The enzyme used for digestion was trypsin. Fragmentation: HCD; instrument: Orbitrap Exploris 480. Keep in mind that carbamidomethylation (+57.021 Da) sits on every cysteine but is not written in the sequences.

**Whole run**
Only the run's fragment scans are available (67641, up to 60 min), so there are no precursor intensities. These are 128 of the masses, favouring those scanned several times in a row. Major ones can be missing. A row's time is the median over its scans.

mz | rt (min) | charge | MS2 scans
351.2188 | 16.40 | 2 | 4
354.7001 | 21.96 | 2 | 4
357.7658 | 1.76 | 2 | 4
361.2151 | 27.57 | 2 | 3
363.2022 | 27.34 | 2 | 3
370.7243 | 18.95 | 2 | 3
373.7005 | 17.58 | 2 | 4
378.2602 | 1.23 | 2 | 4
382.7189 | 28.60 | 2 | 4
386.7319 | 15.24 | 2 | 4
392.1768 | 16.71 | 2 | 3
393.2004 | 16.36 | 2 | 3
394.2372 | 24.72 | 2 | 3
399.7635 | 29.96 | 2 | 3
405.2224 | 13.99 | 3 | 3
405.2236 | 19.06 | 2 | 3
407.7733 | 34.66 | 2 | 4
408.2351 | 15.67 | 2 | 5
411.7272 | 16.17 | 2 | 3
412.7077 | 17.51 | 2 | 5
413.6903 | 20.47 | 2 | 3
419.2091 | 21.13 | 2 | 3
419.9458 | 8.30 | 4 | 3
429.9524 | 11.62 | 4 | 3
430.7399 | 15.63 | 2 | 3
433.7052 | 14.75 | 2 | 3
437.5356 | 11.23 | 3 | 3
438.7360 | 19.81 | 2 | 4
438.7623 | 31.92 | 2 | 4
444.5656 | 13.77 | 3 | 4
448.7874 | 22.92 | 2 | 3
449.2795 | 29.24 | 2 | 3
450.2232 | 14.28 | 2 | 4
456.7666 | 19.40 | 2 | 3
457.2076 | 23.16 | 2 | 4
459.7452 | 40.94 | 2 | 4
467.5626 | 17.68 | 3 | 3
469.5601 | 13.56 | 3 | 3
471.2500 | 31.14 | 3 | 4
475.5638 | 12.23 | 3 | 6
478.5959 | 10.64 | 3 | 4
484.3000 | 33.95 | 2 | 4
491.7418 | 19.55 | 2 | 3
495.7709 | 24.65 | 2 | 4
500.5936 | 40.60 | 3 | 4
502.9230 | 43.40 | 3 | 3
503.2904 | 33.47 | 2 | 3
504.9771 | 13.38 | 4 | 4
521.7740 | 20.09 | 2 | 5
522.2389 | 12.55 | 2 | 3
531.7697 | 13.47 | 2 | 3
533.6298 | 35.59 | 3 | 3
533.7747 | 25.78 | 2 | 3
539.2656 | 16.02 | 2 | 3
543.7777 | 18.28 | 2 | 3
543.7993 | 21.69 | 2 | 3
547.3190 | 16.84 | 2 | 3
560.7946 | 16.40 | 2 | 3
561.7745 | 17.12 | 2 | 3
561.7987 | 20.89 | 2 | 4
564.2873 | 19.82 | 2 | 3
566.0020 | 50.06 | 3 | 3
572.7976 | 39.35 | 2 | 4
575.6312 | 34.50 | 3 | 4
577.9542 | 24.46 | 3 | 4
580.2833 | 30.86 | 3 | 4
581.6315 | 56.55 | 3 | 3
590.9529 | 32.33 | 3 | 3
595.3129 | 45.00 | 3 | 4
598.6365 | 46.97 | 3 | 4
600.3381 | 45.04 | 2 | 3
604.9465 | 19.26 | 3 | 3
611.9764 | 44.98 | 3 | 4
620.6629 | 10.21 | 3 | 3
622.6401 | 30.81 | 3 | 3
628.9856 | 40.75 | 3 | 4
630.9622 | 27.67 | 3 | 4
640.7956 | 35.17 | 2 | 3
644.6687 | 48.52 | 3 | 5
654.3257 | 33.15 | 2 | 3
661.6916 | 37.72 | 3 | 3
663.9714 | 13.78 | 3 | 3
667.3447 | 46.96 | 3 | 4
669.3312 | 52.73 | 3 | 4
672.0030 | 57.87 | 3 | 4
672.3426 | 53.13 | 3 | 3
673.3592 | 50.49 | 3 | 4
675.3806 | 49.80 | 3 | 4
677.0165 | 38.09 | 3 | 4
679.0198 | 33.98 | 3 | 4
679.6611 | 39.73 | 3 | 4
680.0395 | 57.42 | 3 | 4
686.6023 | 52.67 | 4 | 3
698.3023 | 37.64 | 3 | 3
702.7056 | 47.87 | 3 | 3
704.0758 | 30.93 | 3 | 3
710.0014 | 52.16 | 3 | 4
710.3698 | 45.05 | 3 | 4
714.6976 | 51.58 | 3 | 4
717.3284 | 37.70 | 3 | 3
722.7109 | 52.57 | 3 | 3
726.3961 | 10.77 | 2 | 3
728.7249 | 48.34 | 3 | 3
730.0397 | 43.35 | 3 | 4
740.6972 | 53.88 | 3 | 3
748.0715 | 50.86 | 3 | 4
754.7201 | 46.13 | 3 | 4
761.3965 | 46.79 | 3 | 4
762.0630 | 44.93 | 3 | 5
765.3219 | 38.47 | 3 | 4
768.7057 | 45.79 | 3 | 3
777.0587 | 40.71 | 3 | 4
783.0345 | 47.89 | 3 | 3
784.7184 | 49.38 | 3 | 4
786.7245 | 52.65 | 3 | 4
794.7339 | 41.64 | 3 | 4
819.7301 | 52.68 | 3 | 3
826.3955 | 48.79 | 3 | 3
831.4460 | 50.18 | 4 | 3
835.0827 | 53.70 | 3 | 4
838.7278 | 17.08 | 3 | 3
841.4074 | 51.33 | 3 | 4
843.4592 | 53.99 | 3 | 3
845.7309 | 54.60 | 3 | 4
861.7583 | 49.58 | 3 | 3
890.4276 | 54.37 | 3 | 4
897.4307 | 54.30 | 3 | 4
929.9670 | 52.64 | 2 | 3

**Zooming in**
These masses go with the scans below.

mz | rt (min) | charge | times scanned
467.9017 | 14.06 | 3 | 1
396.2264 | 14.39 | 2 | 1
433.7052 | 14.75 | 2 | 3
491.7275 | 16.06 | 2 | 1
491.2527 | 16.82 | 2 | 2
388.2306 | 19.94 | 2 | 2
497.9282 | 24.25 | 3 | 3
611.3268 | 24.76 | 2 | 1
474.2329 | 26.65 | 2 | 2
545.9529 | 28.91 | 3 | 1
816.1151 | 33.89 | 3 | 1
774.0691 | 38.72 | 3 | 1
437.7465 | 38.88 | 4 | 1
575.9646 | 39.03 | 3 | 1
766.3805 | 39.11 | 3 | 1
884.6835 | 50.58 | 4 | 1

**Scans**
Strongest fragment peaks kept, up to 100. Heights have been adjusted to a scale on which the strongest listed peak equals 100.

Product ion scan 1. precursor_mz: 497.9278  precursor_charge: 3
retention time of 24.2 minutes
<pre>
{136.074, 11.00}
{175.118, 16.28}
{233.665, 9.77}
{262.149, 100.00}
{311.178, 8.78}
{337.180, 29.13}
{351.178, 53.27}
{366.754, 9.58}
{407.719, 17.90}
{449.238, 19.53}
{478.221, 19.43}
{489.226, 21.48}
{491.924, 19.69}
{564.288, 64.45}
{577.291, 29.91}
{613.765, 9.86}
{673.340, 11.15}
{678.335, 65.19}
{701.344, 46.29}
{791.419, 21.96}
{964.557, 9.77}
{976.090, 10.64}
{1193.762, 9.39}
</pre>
Annotation: 175.12 = y1 +R, 262.15 = y2 +S, 478.22 = y4 +TD, 577.29 = y5 +V, 678.34 = y6 +T, 791.42 = y7 +L, 564.29 = b4, 701.34 = b5 +H, 351.18 = b5^2, 407.72 = b6^2 +L, 449.24 = b7-H2O^2, 491.92 = parent-H2O^3, 136.07 = imm(Y)
Putative IDs: {"RPFYHLTVTDSR": "99%"}

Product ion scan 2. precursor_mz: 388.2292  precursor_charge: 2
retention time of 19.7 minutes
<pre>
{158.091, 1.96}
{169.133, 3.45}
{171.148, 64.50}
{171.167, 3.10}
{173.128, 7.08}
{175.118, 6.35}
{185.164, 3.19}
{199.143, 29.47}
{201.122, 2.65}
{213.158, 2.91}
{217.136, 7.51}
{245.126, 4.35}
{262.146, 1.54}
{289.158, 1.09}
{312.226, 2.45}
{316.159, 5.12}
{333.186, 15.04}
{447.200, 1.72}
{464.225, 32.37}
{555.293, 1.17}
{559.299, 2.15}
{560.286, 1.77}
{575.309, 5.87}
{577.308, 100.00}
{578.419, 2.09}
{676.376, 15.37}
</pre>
Annotation: 175.12 = y1 +R, 262.15 = y2 +S, 333.19 = y3 +A, 464.23 = y4 +M, 577.31 = y5 +L, 289.16 = y5^2, 676.38 = y6 +V, 199.14 = b2 +VV, 312.23 = b3 +L, 158.09 = y1-NH3, 245.13 = y2-NH3, 316.16 = y3-NH3, 447.20 = y4-NH3, 559.30 = y5-H2O, 560.29 = y5-NH3, 171.15 = a2, 185.16 = internal VL-CO, 213.16 = internal VL
Putative IDs: {"VVLMASR": "99%"}

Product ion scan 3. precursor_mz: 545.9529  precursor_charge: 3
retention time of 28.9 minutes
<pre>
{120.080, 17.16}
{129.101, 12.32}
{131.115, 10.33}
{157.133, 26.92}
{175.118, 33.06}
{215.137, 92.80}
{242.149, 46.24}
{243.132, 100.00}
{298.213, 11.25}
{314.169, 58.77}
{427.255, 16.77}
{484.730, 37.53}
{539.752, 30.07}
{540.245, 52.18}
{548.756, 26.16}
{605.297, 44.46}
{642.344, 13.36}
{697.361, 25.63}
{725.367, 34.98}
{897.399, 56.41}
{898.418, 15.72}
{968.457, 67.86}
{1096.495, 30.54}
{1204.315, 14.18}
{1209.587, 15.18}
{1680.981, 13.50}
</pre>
Annotation: 175.12 = y1 +R, 725.37 = y6, 897.40 = y8 +GD, 968.46 = y9 +A, 484.73 = y9^2, 1096.50 = y10 +Q, 548.76 = y10^2, 1209.59 = y11 +L, 605.30 = y11^2, 697.36 = y13^2 +AI, 243.13 = b2 +LE, 314.17 = b3 +A, 427.26 = b4 +I, 539.75 = y10-H2O^2, 540.25 = y10-NH3^2, 215.14 = a2, 242.15 = internal LQ, 298.21 = internal AIL
Putative IDs: {"LEAILQAGDGHNLER": "99%"}

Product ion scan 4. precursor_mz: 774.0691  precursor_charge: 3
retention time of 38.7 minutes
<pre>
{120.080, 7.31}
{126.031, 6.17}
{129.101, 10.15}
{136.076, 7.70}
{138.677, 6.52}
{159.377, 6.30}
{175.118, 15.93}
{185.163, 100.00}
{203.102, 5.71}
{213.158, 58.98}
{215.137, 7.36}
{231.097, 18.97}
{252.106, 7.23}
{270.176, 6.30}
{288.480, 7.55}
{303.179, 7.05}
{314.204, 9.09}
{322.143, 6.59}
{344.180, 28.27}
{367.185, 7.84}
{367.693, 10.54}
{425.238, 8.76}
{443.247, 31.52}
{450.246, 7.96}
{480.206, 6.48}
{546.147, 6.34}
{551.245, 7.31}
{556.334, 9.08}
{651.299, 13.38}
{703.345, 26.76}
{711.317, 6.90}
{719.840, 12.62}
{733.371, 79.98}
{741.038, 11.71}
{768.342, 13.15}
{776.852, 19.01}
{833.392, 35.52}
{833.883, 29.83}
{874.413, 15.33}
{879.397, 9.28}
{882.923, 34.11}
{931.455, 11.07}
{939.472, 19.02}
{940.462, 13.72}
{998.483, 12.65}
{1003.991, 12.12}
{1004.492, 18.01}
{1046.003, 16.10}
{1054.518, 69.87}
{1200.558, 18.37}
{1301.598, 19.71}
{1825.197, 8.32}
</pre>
Annotation: 175.12 = y1 +R, 303.18 = y2 +Q, 450.25 = y3 +F, 733.37 = y5 +PW, 998.48 = y7 +QH, 1200.56 = y9 +SD, 1301.60 = y10 +T, 651.30 = y10^2, 719.84 = y11^2 +H, 776.85 = y12^2 +N, 833.39 = y13^2 +I, 882.92 = y14^2 +V, 939.47 = y15^2 +L, 1003.99 = y16^2 +E, 1054.52 = y17^2 +T, 703.35 = y17^3, 741.04 = y18^3 +I, 213.16 = b2 +VI, 314.20 = b3 +T, 443.25 = b4 +E, 556.33 = b5 +L, 711.32 = y11-NH3^2, 768.34 = y12-NH3^2, 874.41 = y14-NH3^2, 1046.00 = y17-NH3^2, 425.24 = b4-H2O, 185.16 = a2, 203.10 = internal TE-CO, 215.14 = internal IT, 231.10 = internal TE, 252.11 = internal NH, 344.18 = internal ITE, 120.08 = imm(F), 1004.49 = y16^2 13C
Putative IDs: {"VITELVINHTSDQHPWFQR": "99%"}

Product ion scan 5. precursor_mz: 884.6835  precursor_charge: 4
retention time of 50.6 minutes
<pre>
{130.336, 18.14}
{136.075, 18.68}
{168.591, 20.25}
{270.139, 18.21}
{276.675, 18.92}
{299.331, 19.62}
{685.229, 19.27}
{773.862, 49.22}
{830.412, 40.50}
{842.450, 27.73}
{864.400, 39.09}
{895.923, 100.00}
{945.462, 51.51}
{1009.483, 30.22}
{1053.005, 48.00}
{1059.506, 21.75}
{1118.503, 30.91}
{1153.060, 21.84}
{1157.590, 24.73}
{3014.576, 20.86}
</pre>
Annotation: 773.86 = y13^2, 830.41 = y14^2 +L, 895.92 = y15^2 +M, 945.46 = y16^2 +V, 1009.48 = y17^2 +Q, 1053.01 = y18^2 +S, 1153.06 = y20^2 +SI, 1118.50 = b10, 136.08 = imm(Y)
Putative IDs: {"DLLGHCTTYGLSISQVMLTNESAWRPEAETR": "90%"}

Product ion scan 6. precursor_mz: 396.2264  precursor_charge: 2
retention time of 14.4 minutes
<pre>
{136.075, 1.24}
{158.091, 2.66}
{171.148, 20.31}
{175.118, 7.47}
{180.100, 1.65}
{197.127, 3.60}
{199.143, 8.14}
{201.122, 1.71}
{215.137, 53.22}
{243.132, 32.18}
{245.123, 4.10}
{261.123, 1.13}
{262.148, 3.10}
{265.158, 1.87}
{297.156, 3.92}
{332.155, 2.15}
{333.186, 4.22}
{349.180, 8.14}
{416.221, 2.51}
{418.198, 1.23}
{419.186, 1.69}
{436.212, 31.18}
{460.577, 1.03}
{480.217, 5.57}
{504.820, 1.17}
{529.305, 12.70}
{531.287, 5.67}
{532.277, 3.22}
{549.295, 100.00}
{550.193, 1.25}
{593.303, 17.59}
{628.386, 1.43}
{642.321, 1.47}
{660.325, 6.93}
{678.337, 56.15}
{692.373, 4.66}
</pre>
Relative to scan 2, the neutral mass is about 15.99 Da heavier. Shared peaks include that scan's b2, y1, y2 and y3. Moved by the same mass, divided by the ion's charge: that scan's y4 to 480.22, y5 to 593.30, y5^2 to 297.16, y6 to 692.37.
Annotation: 175.12 = y1 +R, 262.15 = y2 +S, 333.19 = y3 +A, 480.22 = y4 +M[+15.9949], 593.30 = y5 +L, 297.16 = y5^2, 692.37 = y6 +V, 199.14 = b2 +VV, 158.09 = y1-NH3, 245.12 = y2-NH3, 416.22 = y4-CH4SO, 529.31 = y5-CH4SO, 265.16 = y5-CH4SO^2, 171.15 = a2
Putative IDs: {"VVLM[+15.9949]ASR": "99%"}

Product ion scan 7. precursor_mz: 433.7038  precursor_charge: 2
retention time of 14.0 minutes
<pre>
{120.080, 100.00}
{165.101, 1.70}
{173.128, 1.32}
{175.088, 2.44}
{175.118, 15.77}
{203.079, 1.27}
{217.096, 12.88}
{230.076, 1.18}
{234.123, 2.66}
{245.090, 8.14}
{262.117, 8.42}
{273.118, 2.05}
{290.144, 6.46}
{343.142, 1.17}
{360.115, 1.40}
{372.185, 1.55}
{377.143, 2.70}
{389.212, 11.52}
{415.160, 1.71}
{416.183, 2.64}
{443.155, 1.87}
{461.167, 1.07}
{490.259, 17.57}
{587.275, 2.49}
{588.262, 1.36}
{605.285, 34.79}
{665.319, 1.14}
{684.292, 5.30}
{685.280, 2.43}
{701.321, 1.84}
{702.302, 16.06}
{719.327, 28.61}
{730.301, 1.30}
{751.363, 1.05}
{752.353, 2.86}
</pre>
Annotation: 175.12 = y1 +R, 290.14 = y2 +D, 389.21 = y3 +V, 490.26 = y4 +T, 605.29 = y5 +D, 719.33 = y6 +N, 262.12 = b2 +FN, 377.14 = b3 +D, 273.12 = y2-NH3, 372.19 = y3-NH3, 587.28 = y5-H2O, 588.26 = y5-NH3, 701.32 = y6-H2O, 702.30 = y6-NH3, 245.09 = b2-NH3, 360.12 = b3-NH3, 461.17 = b4-NH3, 234.12 = a2, 230.08 = internal ND, 120.08 = imm(F)
Putative IDs: {"FNDTVDR": "99%"}

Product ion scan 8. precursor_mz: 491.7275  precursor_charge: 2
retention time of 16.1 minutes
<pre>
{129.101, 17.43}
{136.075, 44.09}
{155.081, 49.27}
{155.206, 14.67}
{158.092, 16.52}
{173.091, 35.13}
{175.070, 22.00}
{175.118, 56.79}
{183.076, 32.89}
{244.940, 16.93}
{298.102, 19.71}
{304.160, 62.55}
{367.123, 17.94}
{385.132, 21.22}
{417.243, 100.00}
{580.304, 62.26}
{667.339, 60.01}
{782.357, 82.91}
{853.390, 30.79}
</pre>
Annotation: 175.12 = y1 +R, 304.16 = y2 +E, 417.24 = y3 +I, 580.30 = y4 +Y, 667.34 = y5 +S, 782.36 = y6 +D, 853.39 = y7 +A, 158.09 = y1-NH3, 183.08 = b2-H2O, 298.10 = b3-H2O, 385.13 = b4-H2O, 173.09 = a2, 136.08 = imm(Y)
Putative IDs: {"EADSYIER": "99%"}

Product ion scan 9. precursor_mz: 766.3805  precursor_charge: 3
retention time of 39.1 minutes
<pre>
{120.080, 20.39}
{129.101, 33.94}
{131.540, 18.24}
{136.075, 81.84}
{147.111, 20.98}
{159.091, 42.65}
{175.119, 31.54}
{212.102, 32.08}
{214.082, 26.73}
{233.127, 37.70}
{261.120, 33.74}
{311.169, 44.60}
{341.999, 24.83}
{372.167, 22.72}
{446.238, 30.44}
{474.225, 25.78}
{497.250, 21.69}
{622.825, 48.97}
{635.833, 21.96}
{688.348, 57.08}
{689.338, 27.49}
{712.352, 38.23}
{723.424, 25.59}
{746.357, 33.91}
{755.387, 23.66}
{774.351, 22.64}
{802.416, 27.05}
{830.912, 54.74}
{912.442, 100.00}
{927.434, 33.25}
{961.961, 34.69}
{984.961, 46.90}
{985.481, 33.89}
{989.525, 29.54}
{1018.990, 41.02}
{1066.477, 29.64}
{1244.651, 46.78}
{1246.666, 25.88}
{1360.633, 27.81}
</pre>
Annotation: 175.12 = y1 +R, 497.25 = y4 +AHN, 723.42 = y6 +LI, 989.53 = y8 +HE, 1244.65 = y11 +PSA, 622.83 = y11^2, 688.35 = y12^2 +M, 830.91 = y15^2 +GID, 912.44 = y16^2 +Y, 1018.99 = y18^2 +NV, 261.12 = b2 +YP, 927.43 = b17-H2O^2, 233.13 = a2, 212.10 = internal PN, 311.17 = internal PNV, 136.08 = imm(Y)
Putative IDs: {"YPNVYGIDMPSAHELIAHNR": "90%"}

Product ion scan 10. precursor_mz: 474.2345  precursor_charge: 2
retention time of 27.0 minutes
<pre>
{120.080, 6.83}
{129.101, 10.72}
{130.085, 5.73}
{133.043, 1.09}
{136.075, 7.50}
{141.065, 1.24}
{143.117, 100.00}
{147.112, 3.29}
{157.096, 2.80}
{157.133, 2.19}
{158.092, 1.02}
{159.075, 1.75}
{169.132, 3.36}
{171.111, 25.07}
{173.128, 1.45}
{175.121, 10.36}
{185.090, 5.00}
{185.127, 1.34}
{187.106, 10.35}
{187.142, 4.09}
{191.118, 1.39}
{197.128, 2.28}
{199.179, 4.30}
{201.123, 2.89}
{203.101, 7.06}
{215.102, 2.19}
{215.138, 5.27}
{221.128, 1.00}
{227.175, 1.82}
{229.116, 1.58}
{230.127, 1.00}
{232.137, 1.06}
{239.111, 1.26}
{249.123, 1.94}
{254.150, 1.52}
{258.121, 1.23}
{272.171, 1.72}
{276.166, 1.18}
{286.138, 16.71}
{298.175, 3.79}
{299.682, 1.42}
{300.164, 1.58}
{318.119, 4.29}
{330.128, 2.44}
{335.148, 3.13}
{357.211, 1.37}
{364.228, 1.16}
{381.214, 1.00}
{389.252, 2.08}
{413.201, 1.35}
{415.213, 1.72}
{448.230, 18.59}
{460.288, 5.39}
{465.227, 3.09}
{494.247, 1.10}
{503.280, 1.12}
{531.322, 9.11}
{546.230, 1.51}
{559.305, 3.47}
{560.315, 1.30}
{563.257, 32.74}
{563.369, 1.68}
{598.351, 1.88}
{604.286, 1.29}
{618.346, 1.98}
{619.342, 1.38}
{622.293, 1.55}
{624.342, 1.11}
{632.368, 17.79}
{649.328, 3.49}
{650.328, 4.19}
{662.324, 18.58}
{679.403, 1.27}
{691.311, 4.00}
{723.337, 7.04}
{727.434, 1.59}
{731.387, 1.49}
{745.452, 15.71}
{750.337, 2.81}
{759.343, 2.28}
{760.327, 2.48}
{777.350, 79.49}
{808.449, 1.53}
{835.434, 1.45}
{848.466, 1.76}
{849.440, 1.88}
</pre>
Annotation: 335.15 = y2 +CR, 448.23 = y3 +L, 563.26 = y4 +D, 662.32 = y5 +V, 777.35 = y6 +D, 171.11 = b2 +GL, 286.14 = b3 +D, 158.09 = y1-NH3, 318.12 = y2-NH3, 546.23 = y4-NH3, 759.34 = y6-H2O, 760.33 = y6-NH3, 143.12 = a2, 465.23 = parent-H2O^2, 187.11 = internal DV-CO, 201.12 = internal LD-CO, 215.10 = internal DV, 229.12 = internal LD, 330.13 = internal DVD, 133.04 = imm(C(cam))
Putative IDs: {"GLDVDLCR": "99%"}
Apparently also in the isolation window: TTLTAALTR [z=2] - 203.10 = b2, 276.17 = y2, 460.29 = y4, 531.32 = y5, 559.31 = b6, 632.37 = y6, 745.45 = y7

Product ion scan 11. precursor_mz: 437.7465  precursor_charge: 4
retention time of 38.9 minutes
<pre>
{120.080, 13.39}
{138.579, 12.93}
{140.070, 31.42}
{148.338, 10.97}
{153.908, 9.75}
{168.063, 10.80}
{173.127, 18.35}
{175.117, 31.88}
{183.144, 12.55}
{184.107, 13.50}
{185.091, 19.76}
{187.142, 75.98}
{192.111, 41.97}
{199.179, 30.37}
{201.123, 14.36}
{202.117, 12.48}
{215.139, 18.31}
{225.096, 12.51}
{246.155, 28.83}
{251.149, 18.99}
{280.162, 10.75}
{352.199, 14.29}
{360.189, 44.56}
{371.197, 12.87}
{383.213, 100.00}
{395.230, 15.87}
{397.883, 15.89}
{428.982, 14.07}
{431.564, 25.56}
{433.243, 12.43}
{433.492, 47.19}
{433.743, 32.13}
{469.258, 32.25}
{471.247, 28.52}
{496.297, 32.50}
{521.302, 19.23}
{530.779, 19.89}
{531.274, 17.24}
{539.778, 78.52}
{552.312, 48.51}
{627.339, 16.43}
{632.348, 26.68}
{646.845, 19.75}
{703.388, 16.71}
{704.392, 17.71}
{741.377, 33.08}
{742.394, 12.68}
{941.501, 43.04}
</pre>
Annotation: 175.12 = y1 +R, 246.16 = y2 +A, 383.21 = y3 +H, 192.11 = y3^2, 496.30 = y4 +L, 627.34 = y5 +M, 741.38 = y6 +N, 371.20 = y6^2, 941.50 = y8 +SL, 471.25 = y8^2, 539.78 = y9^2 +H, 360.19 = y9^3, 397.88 = y10^3 +L, 646.85 = y11^2 +T, 431.56 = y11^3, 703.39 = y12^2 +L, 469.26 = y12^3, 352.20 = y12^4, 530.78 = y9-H2O^2, 531.27 = y9-NH3^2, 395.23 = b7-H2O^2, 552.31 = b10-H2O^2, 202.12 = a2, 433.24 = parent-H2O^4, 433.49 = parent-NH3^4, 173.13 = internal SL-CO, 187.14 = internal TL-CO, 201.12 = internal SL, 215.14 = internal TL, 225.10 = internal HS, 251.15 = internal LH, 433.74 = parent-NH3^4 13C
Putative IDs: {"QTLLTLHSLNMLHAR": "99%"}

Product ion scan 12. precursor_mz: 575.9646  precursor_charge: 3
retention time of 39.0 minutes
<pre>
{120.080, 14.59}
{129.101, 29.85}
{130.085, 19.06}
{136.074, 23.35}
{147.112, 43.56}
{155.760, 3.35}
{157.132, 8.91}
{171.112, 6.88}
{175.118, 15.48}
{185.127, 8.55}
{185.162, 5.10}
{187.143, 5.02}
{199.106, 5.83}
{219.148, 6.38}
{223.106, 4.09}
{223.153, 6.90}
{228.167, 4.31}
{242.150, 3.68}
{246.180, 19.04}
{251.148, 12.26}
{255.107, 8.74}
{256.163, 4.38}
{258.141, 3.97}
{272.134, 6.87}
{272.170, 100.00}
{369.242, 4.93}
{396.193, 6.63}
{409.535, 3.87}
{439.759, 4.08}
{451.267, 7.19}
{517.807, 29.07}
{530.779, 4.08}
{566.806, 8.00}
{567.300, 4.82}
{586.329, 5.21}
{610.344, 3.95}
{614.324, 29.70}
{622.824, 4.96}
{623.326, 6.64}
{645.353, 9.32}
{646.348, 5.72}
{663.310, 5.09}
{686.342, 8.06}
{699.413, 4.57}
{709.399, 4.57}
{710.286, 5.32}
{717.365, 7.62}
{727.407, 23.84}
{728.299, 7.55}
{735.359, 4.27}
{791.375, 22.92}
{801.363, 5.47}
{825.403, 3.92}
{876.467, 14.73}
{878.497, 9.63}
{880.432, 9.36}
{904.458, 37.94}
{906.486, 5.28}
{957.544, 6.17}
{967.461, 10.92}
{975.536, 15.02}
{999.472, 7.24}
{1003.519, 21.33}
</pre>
Annotation: 175.12 = y1 +R, 272.17 = y2 +P, 686.34 = y6, 801.36 = y7 +D, 999.47 = y9 +PT, 251.15 = b2 +HI, 451.27 = b4 +SL, 614.32 = b5 +Y, 727.41 = b6 +L, 709.40 = b6-H2O, 223.15 = a2, 586.33 = a5, 699.41 = a6, 136.07 = imm(Y)
Putative IDs: {"HISLYLPTDGEIDPR": "45%", "HLSLYLPTDGEIDPR": "45%"}
Mass alone cannot separate the I and L versions.

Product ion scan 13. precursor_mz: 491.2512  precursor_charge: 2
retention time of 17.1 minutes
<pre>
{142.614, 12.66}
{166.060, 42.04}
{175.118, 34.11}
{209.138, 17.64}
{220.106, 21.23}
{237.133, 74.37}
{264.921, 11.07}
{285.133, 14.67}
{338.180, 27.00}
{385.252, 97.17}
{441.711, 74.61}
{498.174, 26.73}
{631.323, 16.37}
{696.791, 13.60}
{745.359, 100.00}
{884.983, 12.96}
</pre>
Annotation: 175.12 = y1 +R, 385.25 = y3 +PL, 631.32 = y5 +MD, 745.36 = y6 +N, 441.71 = y7^2 +H, 237.13 = b2 +VH, 209.14 = a2, 498.17 = internal HNMD
Putative IDs: {"VHNMDPLR": "99%"}

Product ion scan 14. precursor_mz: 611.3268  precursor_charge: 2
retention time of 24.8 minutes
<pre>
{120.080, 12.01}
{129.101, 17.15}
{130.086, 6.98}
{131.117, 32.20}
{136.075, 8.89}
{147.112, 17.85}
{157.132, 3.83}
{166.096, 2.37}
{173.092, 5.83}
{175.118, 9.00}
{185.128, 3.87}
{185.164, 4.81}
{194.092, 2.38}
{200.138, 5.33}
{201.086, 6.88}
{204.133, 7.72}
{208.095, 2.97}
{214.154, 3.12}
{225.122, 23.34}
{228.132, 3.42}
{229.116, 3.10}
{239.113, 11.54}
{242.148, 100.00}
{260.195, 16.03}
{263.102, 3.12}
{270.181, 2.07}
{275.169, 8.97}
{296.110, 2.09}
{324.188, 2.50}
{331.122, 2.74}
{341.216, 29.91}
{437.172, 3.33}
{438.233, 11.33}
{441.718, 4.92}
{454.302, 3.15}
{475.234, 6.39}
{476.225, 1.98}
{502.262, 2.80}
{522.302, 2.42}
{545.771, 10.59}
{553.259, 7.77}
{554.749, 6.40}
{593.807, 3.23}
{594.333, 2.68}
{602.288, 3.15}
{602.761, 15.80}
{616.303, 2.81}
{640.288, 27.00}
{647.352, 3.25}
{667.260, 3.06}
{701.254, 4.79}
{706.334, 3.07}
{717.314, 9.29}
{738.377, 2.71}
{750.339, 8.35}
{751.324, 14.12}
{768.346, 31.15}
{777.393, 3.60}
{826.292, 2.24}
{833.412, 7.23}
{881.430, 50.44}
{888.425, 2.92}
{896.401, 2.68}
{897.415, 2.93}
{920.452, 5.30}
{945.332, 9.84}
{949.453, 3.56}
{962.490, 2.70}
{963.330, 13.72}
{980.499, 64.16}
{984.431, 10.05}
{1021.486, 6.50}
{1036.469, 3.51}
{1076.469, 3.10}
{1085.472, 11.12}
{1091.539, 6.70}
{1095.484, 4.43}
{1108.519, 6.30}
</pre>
Annotation: 147.11 = y1 +K, 204.13 = y2 +G, 275.17 = y3 +A, 438.23 = y4 +Y, 553.26 = y5 +D, 640.29 = y6 +S, 768.35 = y7 +Q, 881.43 = y8 +I, 980.50 = y9 +V, 242.15 = b2 +LQ, 341.22 = b3 +V, 454.30 = b4 +I, 129.10 = y1-H2O, 130.09 = y1-NH3, 750.34 = y7-H2O, 751.32 = y7-NH3, 962.49 = y9-H2O, 1091.54 = y10-NH3, 545.77 = y10-H2O^2, 225.12 = b2-NH3, 324.19 = b3-NH3, 214.15 = a2, 200.14 = internal QV-CO, 228.13 = internal QV, 331.12 = internal QSD, 136.08 = imm(Y)
Putative IDs: {"LQVIQSDYAGK": "99%"}

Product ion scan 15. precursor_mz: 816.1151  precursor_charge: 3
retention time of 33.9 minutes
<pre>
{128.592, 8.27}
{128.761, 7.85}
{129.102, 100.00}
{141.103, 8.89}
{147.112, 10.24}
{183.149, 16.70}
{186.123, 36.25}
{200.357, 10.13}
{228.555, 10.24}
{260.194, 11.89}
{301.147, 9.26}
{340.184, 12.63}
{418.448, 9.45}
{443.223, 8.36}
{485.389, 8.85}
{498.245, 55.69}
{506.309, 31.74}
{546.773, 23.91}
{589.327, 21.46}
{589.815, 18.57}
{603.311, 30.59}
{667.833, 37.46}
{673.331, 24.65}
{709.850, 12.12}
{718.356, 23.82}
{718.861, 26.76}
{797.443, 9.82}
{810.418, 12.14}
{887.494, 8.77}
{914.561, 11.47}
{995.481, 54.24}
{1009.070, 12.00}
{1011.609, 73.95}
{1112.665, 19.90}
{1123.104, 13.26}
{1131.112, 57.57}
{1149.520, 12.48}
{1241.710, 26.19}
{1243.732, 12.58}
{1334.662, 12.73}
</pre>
Annotation: 147.11 = y1 +K, 260.19 = y2 +L, 914.56 = y8, 1011.61 = y9 +P, 506.31 = y9^2, 1112.67 = y10 +T, 1241.71 = y11 +E, 887.49 = y16^2, 1009.07 = y18^2 +SR, 1131.11 = y20^2 +DE, 186.12 = b2 +GK, 301.15 = b3 +D, 673.33 = b6 +ESR, 995.48 = b9 +PPQ, 498.25 = b9^2, 546.77 = b10^2 +P, 603.31 = b11^2 +I, 1334.66 = b12 +E, 667.83 = b12^2, 718.36 = b13^2 +T, 129.10 = y1-H2O, 709.85 = b13-NH3^2, 340.18 = internal PIE, 443.22 = internal TNNI, 718.86 = b13^2 13C
Putative IDs: {"GKDESRPPQPIETPVTNNIILK": "99%"}

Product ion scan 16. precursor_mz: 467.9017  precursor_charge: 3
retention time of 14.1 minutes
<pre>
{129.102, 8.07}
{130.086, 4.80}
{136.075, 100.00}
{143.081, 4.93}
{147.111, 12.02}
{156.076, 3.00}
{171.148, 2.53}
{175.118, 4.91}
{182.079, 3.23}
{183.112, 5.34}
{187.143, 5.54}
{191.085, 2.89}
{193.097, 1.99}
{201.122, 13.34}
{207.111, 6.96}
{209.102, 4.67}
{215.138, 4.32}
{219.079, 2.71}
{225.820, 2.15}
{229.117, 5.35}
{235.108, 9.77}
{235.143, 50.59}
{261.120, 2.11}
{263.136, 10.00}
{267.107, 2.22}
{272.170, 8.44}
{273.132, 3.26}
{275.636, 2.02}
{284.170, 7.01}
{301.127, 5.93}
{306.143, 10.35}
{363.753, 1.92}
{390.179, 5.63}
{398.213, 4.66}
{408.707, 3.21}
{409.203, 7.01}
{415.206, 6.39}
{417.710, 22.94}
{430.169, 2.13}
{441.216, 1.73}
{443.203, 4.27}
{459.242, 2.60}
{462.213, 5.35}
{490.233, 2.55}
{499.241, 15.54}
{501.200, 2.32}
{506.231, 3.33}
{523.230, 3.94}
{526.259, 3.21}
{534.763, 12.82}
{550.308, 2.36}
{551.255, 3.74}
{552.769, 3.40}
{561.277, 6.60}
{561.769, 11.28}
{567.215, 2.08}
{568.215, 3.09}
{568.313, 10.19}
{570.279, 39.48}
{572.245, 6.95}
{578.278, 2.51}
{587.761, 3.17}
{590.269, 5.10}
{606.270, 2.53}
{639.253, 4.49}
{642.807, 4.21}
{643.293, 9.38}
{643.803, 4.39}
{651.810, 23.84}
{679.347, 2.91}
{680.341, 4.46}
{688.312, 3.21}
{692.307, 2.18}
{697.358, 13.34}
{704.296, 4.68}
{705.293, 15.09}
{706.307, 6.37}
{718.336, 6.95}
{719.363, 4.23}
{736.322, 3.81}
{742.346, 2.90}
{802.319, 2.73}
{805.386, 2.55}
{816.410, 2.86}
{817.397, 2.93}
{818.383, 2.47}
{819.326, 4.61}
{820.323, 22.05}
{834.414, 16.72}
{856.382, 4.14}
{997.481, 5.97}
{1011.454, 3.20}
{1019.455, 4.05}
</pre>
Annotation: 147.11 = y1 +K, 284.17 = y2 +H, 398.21 = y3 +N, 568.31 = y5 +AV, 697.36 = y6 +E, 834.41 = y7 +H, 417.71 = y7^2, 997.48 = y8 +Y, 499.24 = y8^2, 534.76 = y9^2 +A, 570.28 = y10^2 +A, 651.81 = y11^2 +Y, 263.14 = b2 +VY, 129.10 = y1-H2O, 130.09 = y1-NH3, 679.35 = y6-H2O, 816.41 = y7-H2O, 817.40 = y7-NH3, 408.71 = y7-H2O^2, 409.20 = y7-NH3^2, 490.23 = y8-H2O^2, 561.28 = y10-H2O^2, 561.77 = y10-NH3^2, 642.81 = y11-H2O^2, 643.29 = y11-NH3^2, 551.26 = b10-NH3^2, 235.14 = a2, 143.08 = internal AA, 207.11 = internal YA-CO, 235.11 = internal YA, 267.11 = internal HE, 273.13 = internal YH-CO, 301.13 = internal YH, 306.14 = internal YAA, 430.17 = internal YHE, 443.20 = internal AAYH, 136.08 = imm(Y)
Putative IDs: {"VYAAYHEAVNHK": "99%"}

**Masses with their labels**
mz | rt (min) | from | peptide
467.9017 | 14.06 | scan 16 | VYAAYHEAVNHK
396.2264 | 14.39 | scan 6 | VVLM[+15.9949]ASR
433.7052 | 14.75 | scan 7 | FNDTVDR
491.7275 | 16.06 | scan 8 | EADSYIER
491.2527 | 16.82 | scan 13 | VHNMDPLR
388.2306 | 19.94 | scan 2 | VVLMASR
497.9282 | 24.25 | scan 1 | RPFYHLTVTDSR
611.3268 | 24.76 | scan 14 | LQVIQSDYAGK
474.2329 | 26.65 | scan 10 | GLDVDLCR
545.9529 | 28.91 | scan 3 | LEAILQAGDGHNLER
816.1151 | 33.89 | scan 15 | GKDESRPPQPIETPVTNNIILK
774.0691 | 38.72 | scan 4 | VITELVINHTSDQHPWFQR
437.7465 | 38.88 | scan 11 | QTLLTLHSLNMLHAR
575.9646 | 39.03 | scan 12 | HISLYLPTDGEIDPR (I or L uncertain)
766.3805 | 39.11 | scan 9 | YPNVYGIDMPSAHELIAHNR
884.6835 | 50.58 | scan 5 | DLLGHCTTYGLSISQVMLTNESAWRPEAETR